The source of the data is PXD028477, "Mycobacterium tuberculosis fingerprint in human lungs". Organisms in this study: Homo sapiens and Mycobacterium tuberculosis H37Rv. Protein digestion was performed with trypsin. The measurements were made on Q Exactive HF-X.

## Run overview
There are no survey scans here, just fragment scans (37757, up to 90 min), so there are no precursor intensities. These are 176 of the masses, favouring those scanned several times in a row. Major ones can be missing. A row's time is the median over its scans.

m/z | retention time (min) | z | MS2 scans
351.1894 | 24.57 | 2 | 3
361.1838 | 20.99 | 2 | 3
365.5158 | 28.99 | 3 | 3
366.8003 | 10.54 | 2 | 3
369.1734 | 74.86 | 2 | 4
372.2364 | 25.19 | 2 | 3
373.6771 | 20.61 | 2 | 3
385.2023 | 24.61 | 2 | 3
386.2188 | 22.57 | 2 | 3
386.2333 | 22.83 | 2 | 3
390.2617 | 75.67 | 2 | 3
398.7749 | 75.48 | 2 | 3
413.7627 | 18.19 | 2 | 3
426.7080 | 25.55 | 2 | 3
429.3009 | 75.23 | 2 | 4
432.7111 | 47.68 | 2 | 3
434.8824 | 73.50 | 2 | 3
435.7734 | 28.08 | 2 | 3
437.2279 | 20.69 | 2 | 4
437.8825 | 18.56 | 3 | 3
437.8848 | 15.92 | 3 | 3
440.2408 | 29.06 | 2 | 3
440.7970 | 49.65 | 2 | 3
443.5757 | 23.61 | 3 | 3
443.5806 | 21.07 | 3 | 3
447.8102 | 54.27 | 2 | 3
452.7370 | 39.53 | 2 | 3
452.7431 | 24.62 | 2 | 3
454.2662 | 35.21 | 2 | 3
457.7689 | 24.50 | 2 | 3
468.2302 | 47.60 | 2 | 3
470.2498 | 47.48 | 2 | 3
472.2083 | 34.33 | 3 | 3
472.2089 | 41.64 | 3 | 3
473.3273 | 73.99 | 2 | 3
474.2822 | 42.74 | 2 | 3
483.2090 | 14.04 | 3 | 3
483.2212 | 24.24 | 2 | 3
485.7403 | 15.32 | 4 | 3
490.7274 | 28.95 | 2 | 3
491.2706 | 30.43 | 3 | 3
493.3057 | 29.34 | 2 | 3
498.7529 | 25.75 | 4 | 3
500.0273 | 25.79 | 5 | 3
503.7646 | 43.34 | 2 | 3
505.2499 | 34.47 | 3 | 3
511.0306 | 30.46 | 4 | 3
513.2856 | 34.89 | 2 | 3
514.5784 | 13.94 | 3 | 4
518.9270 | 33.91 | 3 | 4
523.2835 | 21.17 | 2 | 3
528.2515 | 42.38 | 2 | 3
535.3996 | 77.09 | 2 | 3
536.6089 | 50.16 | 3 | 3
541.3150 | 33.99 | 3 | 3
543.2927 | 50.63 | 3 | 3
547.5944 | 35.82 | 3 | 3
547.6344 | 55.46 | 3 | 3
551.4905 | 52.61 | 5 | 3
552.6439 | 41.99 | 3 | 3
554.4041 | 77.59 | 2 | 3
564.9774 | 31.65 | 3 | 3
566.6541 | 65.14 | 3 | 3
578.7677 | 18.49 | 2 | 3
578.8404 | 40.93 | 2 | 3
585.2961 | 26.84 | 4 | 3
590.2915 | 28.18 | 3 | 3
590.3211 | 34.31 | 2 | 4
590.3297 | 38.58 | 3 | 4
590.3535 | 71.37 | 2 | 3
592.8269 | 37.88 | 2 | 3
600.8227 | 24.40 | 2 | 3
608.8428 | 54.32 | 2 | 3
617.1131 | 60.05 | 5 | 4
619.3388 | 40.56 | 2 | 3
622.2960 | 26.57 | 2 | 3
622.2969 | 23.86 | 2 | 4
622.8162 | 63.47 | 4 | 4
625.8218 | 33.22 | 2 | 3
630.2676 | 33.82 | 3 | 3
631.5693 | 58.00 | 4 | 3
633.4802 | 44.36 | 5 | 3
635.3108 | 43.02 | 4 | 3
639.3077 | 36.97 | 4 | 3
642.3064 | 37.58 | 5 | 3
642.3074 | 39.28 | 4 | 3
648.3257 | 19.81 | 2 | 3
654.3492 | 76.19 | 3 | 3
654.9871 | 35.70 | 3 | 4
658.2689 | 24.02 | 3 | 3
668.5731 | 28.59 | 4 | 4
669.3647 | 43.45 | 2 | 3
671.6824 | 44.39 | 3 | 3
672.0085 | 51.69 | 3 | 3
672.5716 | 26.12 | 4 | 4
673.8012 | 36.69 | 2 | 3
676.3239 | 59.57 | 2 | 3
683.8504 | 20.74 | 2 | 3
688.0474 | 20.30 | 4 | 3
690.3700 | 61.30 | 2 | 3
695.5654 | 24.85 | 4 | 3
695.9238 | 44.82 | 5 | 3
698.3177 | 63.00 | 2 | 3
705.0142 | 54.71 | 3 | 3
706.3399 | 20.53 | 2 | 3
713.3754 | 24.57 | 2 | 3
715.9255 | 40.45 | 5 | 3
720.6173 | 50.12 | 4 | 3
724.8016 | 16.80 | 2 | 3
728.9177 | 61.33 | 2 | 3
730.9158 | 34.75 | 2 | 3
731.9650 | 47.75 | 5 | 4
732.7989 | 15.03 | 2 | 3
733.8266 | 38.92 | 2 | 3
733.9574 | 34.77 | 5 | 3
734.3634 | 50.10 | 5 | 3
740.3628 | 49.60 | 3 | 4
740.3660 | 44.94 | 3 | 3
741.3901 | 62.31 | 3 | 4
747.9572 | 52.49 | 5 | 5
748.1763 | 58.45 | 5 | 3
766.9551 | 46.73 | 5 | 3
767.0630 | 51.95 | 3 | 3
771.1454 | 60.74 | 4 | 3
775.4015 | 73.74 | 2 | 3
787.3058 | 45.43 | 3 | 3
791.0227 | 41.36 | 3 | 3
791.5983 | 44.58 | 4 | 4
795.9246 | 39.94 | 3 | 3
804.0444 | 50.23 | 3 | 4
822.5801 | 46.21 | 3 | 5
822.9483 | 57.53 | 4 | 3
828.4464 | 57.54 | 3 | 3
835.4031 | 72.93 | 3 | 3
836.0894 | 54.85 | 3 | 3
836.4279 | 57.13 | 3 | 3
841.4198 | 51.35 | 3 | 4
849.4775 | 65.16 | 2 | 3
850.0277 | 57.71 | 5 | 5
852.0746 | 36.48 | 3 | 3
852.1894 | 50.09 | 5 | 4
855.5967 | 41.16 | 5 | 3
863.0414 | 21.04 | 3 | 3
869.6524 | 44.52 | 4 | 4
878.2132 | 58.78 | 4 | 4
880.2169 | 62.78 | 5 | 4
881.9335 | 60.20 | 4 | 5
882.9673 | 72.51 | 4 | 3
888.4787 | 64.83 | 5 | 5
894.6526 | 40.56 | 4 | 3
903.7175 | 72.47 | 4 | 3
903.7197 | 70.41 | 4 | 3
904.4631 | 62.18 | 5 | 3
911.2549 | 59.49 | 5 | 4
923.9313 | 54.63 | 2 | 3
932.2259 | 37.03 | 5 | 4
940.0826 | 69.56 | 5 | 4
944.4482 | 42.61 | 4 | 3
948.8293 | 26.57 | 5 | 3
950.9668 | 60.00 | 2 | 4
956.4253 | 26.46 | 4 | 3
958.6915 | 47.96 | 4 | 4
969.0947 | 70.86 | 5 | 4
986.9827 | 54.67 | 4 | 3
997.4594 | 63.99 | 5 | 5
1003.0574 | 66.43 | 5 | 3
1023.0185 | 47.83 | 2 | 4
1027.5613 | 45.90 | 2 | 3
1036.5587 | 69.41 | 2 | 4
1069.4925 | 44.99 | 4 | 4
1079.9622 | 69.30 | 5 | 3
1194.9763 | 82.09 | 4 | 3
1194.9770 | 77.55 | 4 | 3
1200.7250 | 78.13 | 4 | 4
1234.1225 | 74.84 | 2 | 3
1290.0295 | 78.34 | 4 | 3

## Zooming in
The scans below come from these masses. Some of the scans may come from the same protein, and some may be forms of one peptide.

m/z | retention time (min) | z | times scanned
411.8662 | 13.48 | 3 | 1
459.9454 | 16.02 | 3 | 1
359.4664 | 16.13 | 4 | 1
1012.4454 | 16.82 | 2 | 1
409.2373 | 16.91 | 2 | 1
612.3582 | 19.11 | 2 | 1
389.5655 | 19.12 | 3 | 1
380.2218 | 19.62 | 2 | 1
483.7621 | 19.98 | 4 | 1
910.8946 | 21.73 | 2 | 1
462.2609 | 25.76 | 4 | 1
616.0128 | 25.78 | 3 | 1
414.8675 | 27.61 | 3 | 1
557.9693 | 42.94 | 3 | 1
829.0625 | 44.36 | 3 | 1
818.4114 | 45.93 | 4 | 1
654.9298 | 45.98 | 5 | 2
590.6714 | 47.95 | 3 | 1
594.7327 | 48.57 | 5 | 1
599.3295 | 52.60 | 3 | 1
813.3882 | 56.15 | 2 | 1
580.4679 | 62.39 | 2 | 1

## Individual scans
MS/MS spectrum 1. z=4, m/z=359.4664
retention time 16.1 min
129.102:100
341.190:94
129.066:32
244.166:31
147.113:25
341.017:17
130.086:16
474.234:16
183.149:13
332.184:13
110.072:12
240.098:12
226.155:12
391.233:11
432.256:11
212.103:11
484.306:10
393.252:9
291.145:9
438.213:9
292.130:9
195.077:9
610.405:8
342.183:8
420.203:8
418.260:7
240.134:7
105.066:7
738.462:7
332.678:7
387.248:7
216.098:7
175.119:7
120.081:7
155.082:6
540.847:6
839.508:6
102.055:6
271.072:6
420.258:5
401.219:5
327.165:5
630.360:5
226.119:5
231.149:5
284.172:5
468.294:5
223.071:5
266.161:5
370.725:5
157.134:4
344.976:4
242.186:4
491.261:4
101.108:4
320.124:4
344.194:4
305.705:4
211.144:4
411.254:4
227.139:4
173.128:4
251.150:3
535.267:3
Ion assignments:
- y1, 147.113
- y2, 284.172
- y4, 468.294
- y6²⁺, 370.725
- y7, 839.508
- y7²⁺, 420.258
- y8²⁺, 484.306
- y9²⁺, 540.847
- y10³⁺, 393.252
- y1-H2O, 129.102
- y1-NH3, 130.086
- y2-H2O, 266.161
- y7-H2O²⁺, 411.254
- b2-H2O, 240.098
- a1, 102.055
- a3, 327.165
- imm. K, 101.108
- imm. H, 110.072
Best hit: EQPLKVSK[Carbamidomethyl]ALHK - 75% or something else - 25%

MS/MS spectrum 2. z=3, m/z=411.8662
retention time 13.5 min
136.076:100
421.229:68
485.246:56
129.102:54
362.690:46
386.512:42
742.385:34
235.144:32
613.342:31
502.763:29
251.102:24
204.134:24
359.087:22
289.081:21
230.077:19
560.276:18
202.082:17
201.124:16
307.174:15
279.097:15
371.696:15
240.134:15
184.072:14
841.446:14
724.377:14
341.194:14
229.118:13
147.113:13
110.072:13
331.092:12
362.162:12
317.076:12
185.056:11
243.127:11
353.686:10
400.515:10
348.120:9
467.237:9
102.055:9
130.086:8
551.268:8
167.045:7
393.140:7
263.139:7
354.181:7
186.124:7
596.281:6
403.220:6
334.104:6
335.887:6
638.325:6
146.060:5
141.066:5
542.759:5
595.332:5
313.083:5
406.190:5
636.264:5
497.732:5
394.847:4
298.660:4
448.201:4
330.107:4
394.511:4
Ion assignments:
- y1, 147.113
- y2, 204.134
- y3, 341.194
- y5, 485.246
- y5²⁺, 243.127
- y6, 613.342
- y6²⁺, 307.174
- y7, 742.385
- y7²⁺, 371.696
- y8, 841.446
- y8²⁺, 421.229
- y9²⁺, 502.763
- y10²⁺, 560.276
- b2, 230.077
- b3, 393.140
- y1-H2O, 129.102
- y1-NH3, 130.086
- y2-H2O, 186.124
- y5-H2O, 467.237
- y6-H2O, 595.332
- y6-NH3²⁺, 298.660
- y7-H2O, 724.377
- y7-H2O²⁺, 362.690
- y10-H2O²⁺, 551.268
- a2, 202.082
- precursor-NH3³⁺, 406.190
- internal VE-CO, 201.124
- internal VE, 229.118
- internal YV-CO, 235.144
- internal DY-CO, 251.102
- internal YV, 263.139
- internal DY, 279.097
- imm. E, 102.055
- imm. H, 110.072
- imm. Y, 136.076
Best hit: NDYVEKGSHGK - 99%

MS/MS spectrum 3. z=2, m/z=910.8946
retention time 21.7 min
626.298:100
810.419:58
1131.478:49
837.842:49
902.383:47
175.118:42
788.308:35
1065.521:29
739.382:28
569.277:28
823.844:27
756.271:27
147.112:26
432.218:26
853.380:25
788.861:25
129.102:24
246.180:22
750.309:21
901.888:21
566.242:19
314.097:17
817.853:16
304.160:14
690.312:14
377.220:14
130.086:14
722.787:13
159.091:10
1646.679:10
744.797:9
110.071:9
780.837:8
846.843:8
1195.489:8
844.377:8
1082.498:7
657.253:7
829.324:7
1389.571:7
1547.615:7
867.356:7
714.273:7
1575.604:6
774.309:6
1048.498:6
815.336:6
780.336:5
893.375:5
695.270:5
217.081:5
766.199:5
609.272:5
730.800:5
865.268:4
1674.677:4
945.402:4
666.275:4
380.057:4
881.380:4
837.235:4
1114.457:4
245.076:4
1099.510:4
Ion assignments:
- y1, 175.118
- y2, 304.160
- y3, 432.218
- y4, 569.277
- y5, 626.298
- y6, 739.382
- y7, 810.419
- y9, 1099.510
- y13²⁺, 788.861
- y14²⁺, 853.380
- b2, 245.076
- b10, 1195.489
- b12, 1389.571
- b14, 1646.679
- b14²⁺, 823.844
- y5-NH3, 609.272
- y14-H2O²⁺, 844.377
- b13-H2O²⁺, 750.309
- a2, 217.081
- precursor-H2O²⁺, 901.888
- precursor-NH3²⁺, 902.383
- imm. H, 110.071
- imm. W, 159.091
Best hit: DECM[Oxidation]VKWCAIGHQER - 98%

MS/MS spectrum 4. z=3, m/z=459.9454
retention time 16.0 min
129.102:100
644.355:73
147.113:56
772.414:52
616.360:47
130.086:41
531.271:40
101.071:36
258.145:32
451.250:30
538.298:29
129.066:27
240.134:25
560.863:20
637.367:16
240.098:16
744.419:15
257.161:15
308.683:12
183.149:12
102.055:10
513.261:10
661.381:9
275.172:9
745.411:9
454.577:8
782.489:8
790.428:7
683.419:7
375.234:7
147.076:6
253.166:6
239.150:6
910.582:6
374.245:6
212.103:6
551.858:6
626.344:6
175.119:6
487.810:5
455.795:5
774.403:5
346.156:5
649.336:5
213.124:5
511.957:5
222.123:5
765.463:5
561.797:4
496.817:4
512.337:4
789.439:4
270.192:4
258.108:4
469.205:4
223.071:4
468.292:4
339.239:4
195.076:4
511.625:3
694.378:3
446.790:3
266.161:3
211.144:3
Ion assignments:
- y1, 147.113
- y4, 468.292
- y6, 683.419
- y7, 782.489
- y8, 910.582
- y8²⁺, 455.795
- y9²⁺, 512.337
- y10²⁺, 560.863
- y10³⁺, 374.245
- b2, 258.108
- b11²⁺, 616.360
- y1-H2O, 129.102
- y1-NH3, 130.086
- y2-H2O, 266.161
- y7-NH3, 765.463
- y8-H2O²⁺, 446.790
- y10-H2O²⁺, 551.858
- b2-H2O, 240.098
- a1, 102.055
- internal PLK, 339.239
- imm. Q, 101.071
Best hit: EQPLKVSKALHK - 99%

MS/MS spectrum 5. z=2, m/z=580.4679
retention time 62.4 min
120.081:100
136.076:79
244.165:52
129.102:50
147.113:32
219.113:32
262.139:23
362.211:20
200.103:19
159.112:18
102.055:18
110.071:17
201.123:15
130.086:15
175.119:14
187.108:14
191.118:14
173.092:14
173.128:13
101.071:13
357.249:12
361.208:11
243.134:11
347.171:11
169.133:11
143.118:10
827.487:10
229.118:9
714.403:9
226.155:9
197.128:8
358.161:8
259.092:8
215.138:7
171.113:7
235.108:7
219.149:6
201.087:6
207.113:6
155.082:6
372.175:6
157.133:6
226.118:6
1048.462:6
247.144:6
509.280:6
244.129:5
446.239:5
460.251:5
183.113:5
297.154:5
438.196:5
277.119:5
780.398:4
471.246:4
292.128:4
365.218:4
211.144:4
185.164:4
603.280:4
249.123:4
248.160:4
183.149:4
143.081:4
Ion assignments: -
Best hit: no reliable match

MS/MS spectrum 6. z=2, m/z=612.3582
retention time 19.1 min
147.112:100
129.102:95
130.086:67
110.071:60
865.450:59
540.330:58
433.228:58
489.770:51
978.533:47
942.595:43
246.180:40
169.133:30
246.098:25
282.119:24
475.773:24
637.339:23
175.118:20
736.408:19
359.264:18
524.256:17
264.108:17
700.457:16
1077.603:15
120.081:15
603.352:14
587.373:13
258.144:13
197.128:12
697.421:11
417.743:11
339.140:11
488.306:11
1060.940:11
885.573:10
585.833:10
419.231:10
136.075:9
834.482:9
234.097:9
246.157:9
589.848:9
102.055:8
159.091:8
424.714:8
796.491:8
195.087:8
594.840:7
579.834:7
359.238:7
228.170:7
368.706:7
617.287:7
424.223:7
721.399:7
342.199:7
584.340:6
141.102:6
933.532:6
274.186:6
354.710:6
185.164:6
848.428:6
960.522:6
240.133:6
Ion assignments:
- y1, 147.112
- y2, 246.180
- y3, 359.264
- y4, 488.306
- y5, 587.373
- y6, 700.457
- y7, 885.573
- y8, 942.595
- y9²⁺, 540.330
- b3, 282.119
- b4, 339.140
- b5, 524.256
- b6, 637.339
- b7, 736.408
- b7²⁺, 368.706
- b8, 865.450
- b8²⁺, 433.228
- b9, 978.533
- b9²⁺, 489.770
- b10, 1077.603
- y1-H2O, 129.102
- y1-NH3, 130.086
- y2-H2O, 228.170
- b3-H2O, 264.108
- b8-NH3, 848.428
- b8-H2O²⁺, 424.223
- b8-NH3²⁺, 424.714
- b9-H2O, 960.522
- precursor-H2O²⁺, 603.352
- internal HG, 195.087
- internal IVE, 342.199
- imm. E, 102.055
- imm. H, 110.071
Best hit: GSHGK[Carbamidomethyl]IVELVK - 90%

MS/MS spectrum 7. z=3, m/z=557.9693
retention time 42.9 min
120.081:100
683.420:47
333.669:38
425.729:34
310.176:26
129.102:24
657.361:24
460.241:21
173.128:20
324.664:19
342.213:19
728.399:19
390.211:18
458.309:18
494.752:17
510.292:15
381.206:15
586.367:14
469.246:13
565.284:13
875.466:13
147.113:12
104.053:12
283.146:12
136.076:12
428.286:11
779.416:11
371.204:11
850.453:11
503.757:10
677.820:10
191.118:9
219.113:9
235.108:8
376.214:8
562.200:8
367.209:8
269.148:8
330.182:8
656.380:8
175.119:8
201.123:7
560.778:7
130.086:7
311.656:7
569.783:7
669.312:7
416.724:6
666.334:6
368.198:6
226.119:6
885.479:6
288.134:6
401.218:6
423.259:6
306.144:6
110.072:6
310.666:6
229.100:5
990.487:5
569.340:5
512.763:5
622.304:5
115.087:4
Ion assignments:
- y1, 175.119
- y4, 458.309
- y5, 586.367
- y6, 683.420
- y6²⁺, 342.213
- y8, 885.479
- b2, 201.123
- b4, 428.286
- b6, 656.380
- y5-NH3, 569.340
- y10-H2O²⁺, 565.284
- a2, 173.128
- internal PMMSD, 562.200
- imm. M, 104.053
Best hit: TVKVPMMSDPQAVLR - 99%
Likely co-fragmented peptide: RVDGHTLASSNTDFAFSLYK (4+), giving y1 147.113, y2 310.176, b3 371.204, y3 423.259, y4 510.292, y5 657.361, b6 666.334, y6 728.399, b7 779.416, b8 850.453, y7 875.466, y8 990.487

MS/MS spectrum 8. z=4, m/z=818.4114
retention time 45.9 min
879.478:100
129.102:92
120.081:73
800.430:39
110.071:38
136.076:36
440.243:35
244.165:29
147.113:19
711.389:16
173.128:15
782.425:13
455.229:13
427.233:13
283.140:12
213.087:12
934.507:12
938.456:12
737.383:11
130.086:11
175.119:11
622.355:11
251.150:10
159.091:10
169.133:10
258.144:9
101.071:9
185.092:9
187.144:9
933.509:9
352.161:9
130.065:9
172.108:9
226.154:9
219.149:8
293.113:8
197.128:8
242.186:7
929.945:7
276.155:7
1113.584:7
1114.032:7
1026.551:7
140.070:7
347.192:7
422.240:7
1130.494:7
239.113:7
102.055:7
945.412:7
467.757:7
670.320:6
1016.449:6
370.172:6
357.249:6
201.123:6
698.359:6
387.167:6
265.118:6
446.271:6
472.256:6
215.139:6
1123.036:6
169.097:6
Ion assignments:
- y1, 175.119
- y6, 711.389
- y7, 782.425
- y8, 879.478
- y8²⁺, 440.243
- y9, 1026.551
- y10, 1113.584
- y13²⁺, 698.359
- b2, 293.113
- b7, 945.412
- b8, 1016.449
- b9, 1130.494
- b16²⁺, 938.456
- b20²⁺, 1123.036
- y6-H2O²⁺, 347.192
- b11-H2O²⁺, 670.320
- b16-NH3²⁺, 929.945
- b20-H2O²⁺, 1114.032
- a2, 265.118
- internal PA, 169.097
- internal SP, 185.092
- internal HL, 251.150
- internal PGQ, 283.140
- internal SPGQ, 370.172
- imm. Q, 101.071
- imm. E, 102.055
- imm. H, 110.071
- imm. F, 120.081
- imm. Y, 136.076
Best hit: YEIEHC[Carbamidomethyl]LANKVGLNFSPGQSFPASQAHLR - 90%

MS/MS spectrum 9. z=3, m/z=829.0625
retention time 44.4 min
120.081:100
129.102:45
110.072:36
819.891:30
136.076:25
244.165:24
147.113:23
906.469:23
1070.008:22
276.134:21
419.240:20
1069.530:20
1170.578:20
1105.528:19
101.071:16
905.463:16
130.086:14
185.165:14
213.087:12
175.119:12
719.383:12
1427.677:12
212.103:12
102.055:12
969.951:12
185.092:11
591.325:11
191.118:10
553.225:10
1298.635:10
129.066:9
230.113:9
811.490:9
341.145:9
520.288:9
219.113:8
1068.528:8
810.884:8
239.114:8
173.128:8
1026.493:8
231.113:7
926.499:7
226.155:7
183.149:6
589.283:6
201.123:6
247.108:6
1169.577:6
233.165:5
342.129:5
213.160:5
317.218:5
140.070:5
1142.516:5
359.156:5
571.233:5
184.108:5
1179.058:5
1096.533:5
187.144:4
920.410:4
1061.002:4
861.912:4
Ion assignments:
- y1, 175.119
- y14²⁺, 861.912
- y16²⁺, 969.951
- y17²⁺, 1026.493
- y18²⁺, 1070.008
- y19²⁺, 1105.528
- y20²⁺, 1179.058
- b2, 129.066
- b3, 276.134
- y18-H2O²⁺, 1061.002
- y19-H2O²⁺, 1096.533
- a2, 101.071
- internal PEN, 341.145
- internal DPE, 342.129
- imm. E, 102.055
- imm. H, 110.072
- imm. F, 120.081
Best hit: GAFASLSELHCDKLHVDPENFR - 75% or something else - 25%

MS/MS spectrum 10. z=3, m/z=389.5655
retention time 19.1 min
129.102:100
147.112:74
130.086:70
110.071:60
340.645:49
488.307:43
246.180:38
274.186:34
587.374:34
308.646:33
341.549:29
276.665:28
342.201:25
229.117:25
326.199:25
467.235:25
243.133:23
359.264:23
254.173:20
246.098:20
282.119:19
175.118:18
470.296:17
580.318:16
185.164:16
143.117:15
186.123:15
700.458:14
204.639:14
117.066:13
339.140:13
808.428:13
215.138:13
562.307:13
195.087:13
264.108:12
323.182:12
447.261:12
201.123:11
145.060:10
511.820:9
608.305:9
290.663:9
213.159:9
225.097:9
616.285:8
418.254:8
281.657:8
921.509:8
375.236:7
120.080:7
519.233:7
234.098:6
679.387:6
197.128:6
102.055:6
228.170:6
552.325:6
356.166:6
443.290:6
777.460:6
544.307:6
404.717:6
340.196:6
Compared with scan 6, this peptide measures about 57.03 Da lighter. Shared peaks include scan 6's b3, b4, y1, y2, y3, y4, y5 and y6. Moved by the same mass, divided by the ion's charge: that scan's b5 to 467.235, b6 to 580.318, b7 to 679.387, b7²⁺ to 340.196, b8 to 808.428.
Ion assignments:
- y1, 147.112
- y2, 246.180
- y3, 359.264
- y4, 488.307
- y5, 587.374
- y6, 700.458
- y8²⁺, 443.290
- y9²⁺, 511.820
- y9³⁺, 341.549
- b2, 145.060
- b3, 282.119
- b4, 339.140
- b5, 467.235
- b6, 580.318
- b6²⁺, 290.663
- b7, 679.387
- b7²⁺, 340.196
- b8, 808.428
- b8²⁺, 404.717
- b9, 921.509
- y1-H2O, 129.102
- y1-NH3, 130.086
- y2-H2O, 228.170
- y4-H2O, 470.296
- b3-H2O, 264.108
- b6-H2O, 562.307
- b6-H2O²⁺, 281.657
- a2, 117.066
- a6, 552.325
- internal IV-CO, 185.164
- internal GK, 186.123
- internal HG, 195.087
- internal VE-CO, 201.123
- internal IV, 213.159
- internal EL-CO, 215.138
- internal SH, 225.097
- internal VE, 229.117
- internal EL, 243.133
- internal HGK, 323.182
- internal IVE, 342.201
- imm. E, 102.055
- imm. H, 110.071
Best hit: GSHGKIVELVK - 90%

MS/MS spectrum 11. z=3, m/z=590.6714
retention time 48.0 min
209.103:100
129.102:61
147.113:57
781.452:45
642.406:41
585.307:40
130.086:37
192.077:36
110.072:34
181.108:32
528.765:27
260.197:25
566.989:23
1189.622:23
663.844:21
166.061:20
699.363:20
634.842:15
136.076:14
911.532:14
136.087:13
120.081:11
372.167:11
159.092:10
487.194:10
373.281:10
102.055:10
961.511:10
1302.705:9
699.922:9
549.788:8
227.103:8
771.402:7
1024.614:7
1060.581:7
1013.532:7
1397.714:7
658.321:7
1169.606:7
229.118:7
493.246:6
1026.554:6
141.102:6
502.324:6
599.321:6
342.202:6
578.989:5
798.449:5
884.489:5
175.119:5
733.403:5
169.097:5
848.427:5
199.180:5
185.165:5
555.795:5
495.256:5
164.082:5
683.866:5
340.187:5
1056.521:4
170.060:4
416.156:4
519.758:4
Ion assignments:
- y1, 147.113
- y2, 260.197
- y3, 373.281
- y4, 502.324
- b9, 1056.521
- b9²⁺, 528.765
- b10, 1169.606
- b10²⁺, 585.307
- b11²⁺, 634.842
- b12, 1397.714
- b12²⁺, 699.363
- y1-H2O, 129.102
- y1-NH3, 130.086
- b9-H2O²⁺, 519.758
- internal IVE, 342.202
- imm. E, 102.055
Best hit: DEEEQILAKIVELLK - 90%
Source protein: Apoptosis facilitator Bcl-2-like protein 14 (BCL2L14, Q9BZR8)

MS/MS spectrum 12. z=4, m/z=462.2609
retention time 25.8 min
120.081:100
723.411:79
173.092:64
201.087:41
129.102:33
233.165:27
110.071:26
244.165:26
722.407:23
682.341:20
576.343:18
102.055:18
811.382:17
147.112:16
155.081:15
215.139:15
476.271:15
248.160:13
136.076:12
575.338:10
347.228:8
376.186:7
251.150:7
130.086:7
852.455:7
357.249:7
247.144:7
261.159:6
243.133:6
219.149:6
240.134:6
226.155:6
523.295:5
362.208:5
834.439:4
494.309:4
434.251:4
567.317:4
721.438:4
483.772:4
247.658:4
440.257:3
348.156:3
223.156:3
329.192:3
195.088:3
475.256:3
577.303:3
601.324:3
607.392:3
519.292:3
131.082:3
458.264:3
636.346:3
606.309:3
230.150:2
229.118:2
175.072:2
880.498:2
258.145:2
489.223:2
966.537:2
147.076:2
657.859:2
Ion assignments:
- y1, 147.112
- y2, 244.165
- y3, 357.249
- y4, 494.309
- y4²⁺, 247.658
- y5, 607.392
- y6, 721.438
- y8²⁺, 440.257
- y9, 966.537
- y9²⁺, 483.772
- y10²⁺, 519.292
- b2, 261.159
- b7, 880.498
- b15³⁺, 567.317
- y1-H2O, 129.102
- y1-NH3, 130.086
- y2-H2O, 226.155
- b8-H2O²⁺, 475.256
- a2, 233.165
- a3, 362.208
- imm. E, 102.055
- imm. H, 110.071
- imm. F, 120.081
- imm. Y, 136.076
Best hit: FLEKKYASSANLHLPK - 99%

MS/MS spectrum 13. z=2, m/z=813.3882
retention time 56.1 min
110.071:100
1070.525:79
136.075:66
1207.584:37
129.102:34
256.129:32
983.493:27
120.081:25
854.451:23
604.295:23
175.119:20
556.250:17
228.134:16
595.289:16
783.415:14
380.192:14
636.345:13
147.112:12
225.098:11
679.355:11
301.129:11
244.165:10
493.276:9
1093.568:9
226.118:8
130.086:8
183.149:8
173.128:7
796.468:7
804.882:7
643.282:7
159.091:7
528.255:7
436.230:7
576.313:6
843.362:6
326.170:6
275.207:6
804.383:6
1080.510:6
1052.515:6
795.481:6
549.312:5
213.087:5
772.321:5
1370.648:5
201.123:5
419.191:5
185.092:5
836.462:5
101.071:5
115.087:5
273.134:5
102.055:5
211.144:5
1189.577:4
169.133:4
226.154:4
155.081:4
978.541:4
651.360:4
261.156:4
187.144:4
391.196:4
Ion assignments:
- y1, 175.119
- y3, 436.230
- y4, 549.312
- y5, 636.345
- y6, 783.415
- y7, 854.451
- y8, 983.493
- y9, 1070.525
- y10, 1207.584
- y10²⁺, 604.295
- y11, 1370.648
- b2, 256.129
- b3, 419.191
- b4, 556.250
- b5, 643.282
- b6, 772.321
- b7, 843.362
- y9-H2O, 1052.515
- y10-H2O, 1189.577
- y10-H2O²⁺, 595.289
- a2, 228.134
- a3, 391.196
- a4, 528.255
- precursor-H2O²⁺, 804.383
- precursor-NH3²⁺, 804.882
- internal SI-CO, 173.128
- internal SI, 201.123
- internal HS, 225.098
- internal YH-CO, 273.134
- internal YH, 301.129
- imm. E, 102.055
- imm. H, 110.071
- imm. F, 120.081
- imm. Y, 136.075
Best hit: [Formyl]-NLYHSEAFSINFR - 85% or something else - 15%

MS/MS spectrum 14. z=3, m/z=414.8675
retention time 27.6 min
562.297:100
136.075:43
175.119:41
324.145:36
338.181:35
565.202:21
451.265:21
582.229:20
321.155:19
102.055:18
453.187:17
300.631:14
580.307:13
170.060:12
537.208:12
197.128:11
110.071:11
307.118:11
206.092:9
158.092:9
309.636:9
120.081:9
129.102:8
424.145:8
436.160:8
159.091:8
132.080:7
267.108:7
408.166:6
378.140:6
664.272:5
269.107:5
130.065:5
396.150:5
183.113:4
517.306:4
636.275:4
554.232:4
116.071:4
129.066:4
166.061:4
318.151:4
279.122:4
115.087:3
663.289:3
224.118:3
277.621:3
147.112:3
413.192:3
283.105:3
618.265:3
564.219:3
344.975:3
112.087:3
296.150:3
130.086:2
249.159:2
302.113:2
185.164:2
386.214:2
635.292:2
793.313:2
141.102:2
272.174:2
Ion assignments:
- y1, 175.119
- y2, 338.181
- y3, 451.265
- y4, 562.297
- b2, 324.145
- b3, 453.187
- b4, 582.229
- y1-NH3, 158.092
- y2-NH3, 321.155
- b4-H2O, 564.219
- b5-H2O, 663.289
- a2, 296.150
- a4, 554.232
- internal HE, 267.108
- internal HEE-H2O, 378.140
- internal HEE, 396.150
- imm. E, 102.055
- imm. H, 110.071
- imm. R-NH3, 112.087
- imm. Y, 136.075
- imm. W, 159.091
Best hit: WHEEVE[Dehydrated]IYR - 85% or something else - 15%

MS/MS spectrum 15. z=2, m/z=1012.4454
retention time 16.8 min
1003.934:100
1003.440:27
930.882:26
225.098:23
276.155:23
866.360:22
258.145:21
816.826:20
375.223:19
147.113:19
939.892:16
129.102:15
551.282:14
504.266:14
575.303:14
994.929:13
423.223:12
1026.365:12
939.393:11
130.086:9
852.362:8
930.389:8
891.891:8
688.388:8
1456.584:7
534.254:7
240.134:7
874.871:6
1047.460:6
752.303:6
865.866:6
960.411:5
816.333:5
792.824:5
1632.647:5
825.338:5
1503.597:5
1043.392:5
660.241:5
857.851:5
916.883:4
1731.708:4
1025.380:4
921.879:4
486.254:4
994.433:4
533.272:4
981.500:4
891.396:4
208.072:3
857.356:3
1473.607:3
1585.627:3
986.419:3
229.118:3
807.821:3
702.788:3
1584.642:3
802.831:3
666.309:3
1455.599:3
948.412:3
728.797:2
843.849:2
Ion assignments: -
Best hit: no confident match

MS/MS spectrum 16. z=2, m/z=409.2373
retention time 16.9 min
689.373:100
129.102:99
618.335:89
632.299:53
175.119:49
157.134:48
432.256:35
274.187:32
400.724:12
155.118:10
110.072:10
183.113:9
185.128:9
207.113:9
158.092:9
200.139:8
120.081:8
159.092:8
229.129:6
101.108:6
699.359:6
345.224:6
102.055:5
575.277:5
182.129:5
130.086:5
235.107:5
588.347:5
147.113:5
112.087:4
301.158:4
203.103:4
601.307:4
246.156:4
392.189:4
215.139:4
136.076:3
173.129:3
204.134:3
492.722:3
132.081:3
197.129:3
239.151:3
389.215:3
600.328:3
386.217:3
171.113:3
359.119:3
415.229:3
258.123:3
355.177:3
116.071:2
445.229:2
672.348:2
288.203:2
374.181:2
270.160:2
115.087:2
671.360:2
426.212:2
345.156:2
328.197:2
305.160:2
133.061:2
Ion assignments:
- y1, 175.119
- y2, 246.156
- y3, 345.224
- y4, 432.256
- y5, 618.335
- y6, 689.373
- b2, 200.139
- b3, 386.217
- y1-NH3, 158.092
- y2-NH3, 229.129
- y3-NH3, 328.197
- y4-NH3, 415.229
- y5-H2O, 600.328
- y5-NH3, 601.307
- y5-NH3²⁺, 301.158
- y6-H2O, 671.360
- y6-NH3, 672.348
- b2-H2O, 182.129
- b2-NH3, 183.113
- a1, 101.108
- precursor-NH3²⁺, 400.724
- internal VA, 171.113
- internal AW, 258.123
- internal AWS, 345.156
- imm. R-NH3, 112.087
- imm. W, 159.092
Best hit: KAWSVAR - 99%

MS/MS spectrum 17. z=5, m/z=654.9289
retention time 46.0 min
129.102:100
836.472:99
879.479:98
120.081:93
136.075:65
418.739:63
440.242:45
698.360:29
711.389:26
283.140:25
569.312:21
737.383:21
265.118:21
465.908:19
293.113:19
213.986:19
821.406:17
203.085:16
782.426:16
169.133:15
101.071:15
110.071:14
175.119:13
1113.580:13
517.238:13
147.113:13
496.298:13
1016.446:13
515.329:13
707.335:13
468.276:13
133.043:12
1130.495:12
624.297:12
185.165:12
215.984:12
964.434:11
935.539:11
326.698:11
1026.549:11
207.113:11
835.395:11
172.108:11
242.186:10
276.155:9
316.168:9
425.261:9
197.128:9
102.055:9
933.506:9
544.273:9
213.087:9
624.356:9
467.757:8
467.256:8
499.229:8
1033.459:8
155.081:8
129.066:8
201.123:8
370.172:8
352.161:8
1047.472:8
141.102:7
Same neutral mass as scan 8, in a different charge state and at about the same time. Recurring here: that scan's y1, y6, y7, y8, y8²⁺, y9, y10 and y13²⁺.
Ion assignments:
- y1, 175.119
- y3, 425.261
- y4, 496.298
- y5, 624.356
- y6, 711.389
- y7, 782.426
- y8, 879.479
- y8²⁺, 440.242
- y9, 1026.549
- y10, 1113.580
- y13²⁺, 698.360
- y13³⁺, 465.908
- b2, 293.113
- b8, 1016.446
- b9, 1130.495
- b14²⁺, 821.406
- a2, 265.118
- internal PG, 155.081
- internal PGQ, 283.140
- internal FPA, 316.168
- internal SPGQ, 370.172
- internal PGQSF, 517.238
- imm. Q, 101.071
- imm. E, 102.055
- imm. H, 110.071
- imm. F, 120.081
- imm. C(cam), 133.043
- imm. Y, 136.075
Best hit: YEIEHC[Carbamidomethyl]LANKVGLNFSPGQSFPASQAHLR - 99%

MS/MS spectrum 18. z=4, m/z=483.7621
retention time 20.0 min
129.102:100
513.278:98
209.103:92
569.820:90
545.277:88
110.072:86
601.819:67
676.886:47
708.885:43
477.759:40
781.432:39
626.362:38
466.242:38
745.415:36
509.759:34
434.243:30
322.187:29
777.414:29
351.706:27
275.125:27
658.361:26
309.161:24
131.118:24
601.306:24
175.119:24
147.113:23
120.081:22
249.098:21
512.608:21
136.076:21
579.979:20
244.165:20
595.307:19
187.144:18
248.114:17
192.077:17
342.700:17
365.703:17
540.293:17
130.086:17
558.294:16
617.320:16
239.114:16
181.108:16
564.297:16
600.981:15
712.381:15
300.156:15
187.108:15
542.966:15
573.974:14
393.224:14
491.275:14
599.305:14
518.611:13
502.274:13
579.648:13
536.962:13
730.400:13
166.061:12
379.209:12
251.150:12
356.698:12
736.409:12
Ion assignments:
- y1, 175.119
- y8²⁺, 466.242
- y9²⁺, 509.759
- y10²⁺, 545.277
- y11²⁺, 601.819
- y12²⁺, 658.361
- y13²⁺, 708.885
- y14²⁺, 777.414
- y14³⁺, 518.611
- y15³⁺, 564.297
- b3, 379.209
- b5, 617.320
- b5²⁺, 309.161
- b6, 730.400
- b6²⁺, 365.703
- y8-CH4SO²⁺, 434.243
- y9-CH4SO²⁺, 477.759
- y10-CH4SO²⁺, 513.278
- y11-CH4SO²⁺, 569.820
- y12-CH4SO²⁺, 626.362
- y13-CH4SO²⁺, 676.886
- y14-CH4SO²⁺, 745.415
- b5-H2O, 599.305
- b5-H2O²⁺, 300.156
- b6-H2O²⁺, 356.698
- imm. H, 110.072
Best hit: IQHHTLLASPVRAEM[Oxidation]GR - 99%

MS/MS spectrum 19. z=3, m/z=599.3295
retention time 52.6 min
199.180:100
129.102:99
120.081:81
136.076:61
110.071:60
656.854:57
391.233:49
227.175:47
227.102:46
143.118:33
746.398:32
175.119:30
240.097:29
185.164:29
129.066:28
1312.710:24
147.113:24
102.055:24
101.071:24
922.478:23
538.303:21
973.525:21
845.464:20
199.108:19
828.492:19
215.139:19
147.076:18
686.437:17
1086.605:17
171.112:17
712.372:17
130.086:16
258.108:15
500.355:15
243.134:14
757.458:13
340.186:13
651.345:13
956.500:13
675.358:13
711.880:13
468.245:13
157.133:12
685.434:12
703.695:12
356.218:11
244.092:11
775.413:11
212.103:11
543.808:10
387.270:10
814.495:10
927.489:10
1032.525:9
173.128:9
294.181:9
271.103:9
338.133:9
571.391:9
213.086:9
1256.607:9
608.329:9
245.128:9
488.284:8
Ion assignments:
- y1, 147.113
- y2, 294.181
- y3, 391.233
- y4, 538.303
- y5, 675.358
- y6, 746.398
- y7, 845.464
- y8, 973.525
- y9, 1086.605
- y9²⁺, 543.808
- y10²⁺, 608.329
- y11, 1312.710
- y11²⁺, 656.854
- b2, 227.175
- b3, 356.218
- y1-H2O, 129.102
- y1-NH3, 130.086
- y8-NH3, 956.500
- y12-H2O²⁺, 711.880
- y12-NH3²⁺, 712.372
- a2, 199.180
- internal VA-CO, 143.118
- internal VA, 171.112
- internal PE-CO, 199.108
- internal LE-CO, 215.139
- internal PE, 227.102
- internal EQ-H2O, 240.097
- internal LE, 243.134
- internal FP, 245.128
- internal EQ, 258.108
- internal PEI, 340.186
- internal LEQP, 468.245
- imm. Q, 101.071
- imm. E, 102.055
- imm. H, 110.071
- imm. F, 120.081
Best hit: LLEQPEIQVAHFPFK - 99%

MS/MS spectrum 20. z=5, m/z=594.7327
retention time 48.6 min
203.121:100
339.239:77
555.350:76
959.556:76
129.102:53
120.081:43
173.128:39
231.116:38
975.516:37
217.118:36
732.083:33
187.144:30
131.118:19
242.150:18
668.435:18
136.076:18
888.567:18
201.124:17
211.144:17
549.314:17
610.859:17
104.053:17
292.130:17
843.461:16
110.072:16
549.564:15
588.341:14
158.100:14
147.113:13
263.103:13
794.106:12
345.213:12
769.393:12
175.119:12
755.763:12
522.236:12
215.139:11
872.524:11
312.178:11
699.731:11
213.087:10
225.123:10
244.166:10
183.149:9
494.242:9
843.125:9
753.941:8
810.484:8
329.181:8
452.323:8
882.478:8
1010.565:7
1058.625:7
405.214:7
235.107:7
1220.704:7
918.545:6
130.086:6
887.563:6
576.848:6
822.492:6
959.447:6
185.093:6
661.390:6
Ion assignments:
- y1, 175.119
- y2, 312.178
- y6, 769.393
- y7, 882.478
- y8, 1010.565
- y10, 1220.704
- y10²⁺, 610.859
- y13²⁺, 753.941
- y14²⁺, 810.484
- y17³⁺, 661.390
- y18³⁺, 699.731
- y19³⁺, 732.083
- y20³⁺, 755.763
- y21³⁺, 794.106
- y22³⁺, 843.125
- b2, 242.150
- b3, 329.181
- b2-NH3, 225.123
- internal KPI, 339.239
- internal PIKL, 452.323
- imm. H, 110.072
- imm. F, 120.081
- y22³⁺+i, 843.461
Best hit: LQSLFDAPDFSKITGKPIKLTQVEHR as its M+1 isotope - 99%

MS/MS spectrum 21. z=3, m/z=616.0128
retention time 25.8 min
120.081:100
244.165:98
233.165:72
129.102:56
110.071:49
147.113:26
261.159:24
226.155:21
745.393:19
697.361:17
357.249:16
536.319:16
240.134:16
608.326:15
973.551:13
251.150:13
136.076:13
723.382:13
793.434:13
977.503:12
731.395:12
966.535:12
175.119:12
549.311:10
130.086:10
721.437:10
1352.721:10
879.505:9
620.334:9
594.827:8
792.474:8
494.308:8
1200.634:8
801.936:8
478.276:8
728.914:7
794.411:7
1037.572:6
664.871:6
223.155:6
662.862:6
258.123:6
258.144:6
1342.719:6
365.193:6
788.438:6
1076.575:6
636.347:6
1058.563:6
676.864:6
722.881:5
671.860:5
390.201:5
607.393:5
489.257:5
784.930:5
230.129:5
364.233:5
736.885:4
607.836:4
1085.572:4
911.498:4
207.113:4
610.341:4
The same neutral mass as scan 12, at another charge and at about the same time. Recurring here: scan 12's b2, y1, y2, y3, y4, y5, y6 and y9.
Ion assignments:
- y1, 147.113
- y2, 244.165
- y3, 357.249
- y4, 494.308
- y5, 607.393
- y6, 721.437
- y7, 792.474
- y8, 879.505
- y9, 966.535
- y10, 1037.572
- y11, 1200.634
- y12²⁺, 664.871
- y13²⁺, 728.914
- y14²⁺, 793.434
- b2, 261.159
- b3, 390.201
- b12, 1352.721
- b12²⁺, 676.864
- b13²⁺, 745.393
- b14²⁺, 801.936
- y1-H2O, 129.102
- y1-NH3, 130.086
- y2-H2O, 226.155
- y14-NH3²⁺, 784.930
- b13-NH3²⁺, 736.885
- a2, 233.165
- precursor-NH3³⁺, 610.341
- internal LH-CO, 223.155
- internal EK-H2O, 240.134
- internal LH, 251.150
- internal EK, 258.144
- internal LHL, 364.233
- internal NLH, 365.193
- internal NLHL, 478.276
- imm. H, 110.071
- imm. F, 120.081
- imm. Y, 136.076
Best hit: FLEKKYASSANLHLPK - 99%
Likely co-fragmented peptide: RVPQTDLTFR (2+), giving y1 175.119, y4 536.319, b6 697.361, b8 911.498, y8 977.503, b9 1058.563, y9 1076.575

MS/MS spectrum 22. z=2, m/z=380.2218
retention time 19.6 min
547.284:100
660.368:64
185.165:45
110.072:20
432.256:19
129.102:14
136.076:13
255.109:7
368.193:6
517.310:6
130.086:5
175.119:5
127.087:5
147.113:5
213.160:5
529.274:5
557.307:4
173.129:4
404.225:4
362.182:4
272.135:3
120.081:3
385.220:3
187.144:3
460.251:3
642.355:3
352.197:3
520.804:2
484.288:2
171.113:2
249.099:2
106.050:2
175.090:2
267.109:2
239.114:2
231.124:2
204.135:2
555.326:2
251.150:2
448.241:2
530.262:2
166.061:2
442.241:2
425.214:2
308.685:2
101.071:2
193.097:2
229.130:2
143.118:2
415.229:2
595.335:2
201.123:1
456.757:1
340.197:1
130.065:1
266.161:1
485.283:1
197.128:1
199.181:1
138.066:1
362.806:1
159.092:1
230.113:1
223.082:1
Ion assignments:
- y1, 106.050
- y4, 432.256
- y5, 547.284
- y6, 660.368
- b2, 213.160
- b4, 484.288
- y4-NH3, 415.229
- y5-H2O, 529.274
- y5-NH3, 530.262
- y6-H2O, 642.355
- a2, 185.165
- internal LG-CO, 143.118
- internal LG, 171.113
- internal DR, 272.135
- internal IDR, 385.220
- internal DRLG, 442.241
Best hit: VIDRLGS - 99%

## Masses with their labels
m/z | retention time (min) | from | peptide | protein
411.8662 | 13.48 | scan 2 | NDYVEKGSHGK | -
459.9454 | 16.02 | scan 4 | EQPLKVSKALHK | -
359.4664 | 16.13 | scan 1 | EQPLKVSK[Carbamidomethyl]ALHK (uncertain) | -
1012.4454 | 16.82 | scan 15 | unknown | -
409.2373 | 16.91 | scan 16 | KAWSVAR | -
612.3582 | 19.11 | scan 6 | GSHGK[Carbamidomethyl]IVELVK | -
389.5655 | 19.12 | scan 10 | GSHGKIVELVK | -
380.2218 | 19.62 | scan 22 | VIDRLGS | -
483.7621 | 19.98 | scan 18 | IQHHTLLASPVRAEM[Oxidation]GR | -
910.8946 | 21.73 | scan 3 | DECM[Oxidation]VKWCAIGHQER | -
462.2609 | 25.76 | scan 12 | FLEKKYASSANLHLPK | -
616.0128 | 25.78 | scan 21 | FLEKKYASSANLHLPK | -
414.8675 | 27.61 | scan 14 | WHEEVE[Dehydrated]IYR | -
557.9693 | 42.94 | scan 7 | TVKVPMMSDPQAVLR | -
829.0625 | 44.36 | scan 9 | GAFASLSELHCDKLHVDPENFR (uncertain) | -
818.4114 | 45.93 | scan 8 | YEIEHC[Carbamidomethyl]LANKVGLNFSPGQSFPASQAHLR | -
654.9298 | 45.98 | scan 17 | YEIEHC[Carbamidomethyl]LANKVGLNFSPGQSFPASQAHLR | -
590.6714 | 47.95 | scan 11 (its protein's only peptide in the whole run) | DEEEQILAKIVELLK | BCL2L14 (rests on one peptide)
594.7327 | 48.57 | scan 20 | LQSLFDAPDFSKITGKPIKLTQVEHR as its M+1 isotope | -
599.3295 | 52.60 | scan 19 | LLEQPEIQVAHFPFK | -
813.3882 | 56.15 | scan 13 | [Formyl]-NLYHSEAFSINFR | -
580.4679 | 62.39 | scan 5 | unknown | -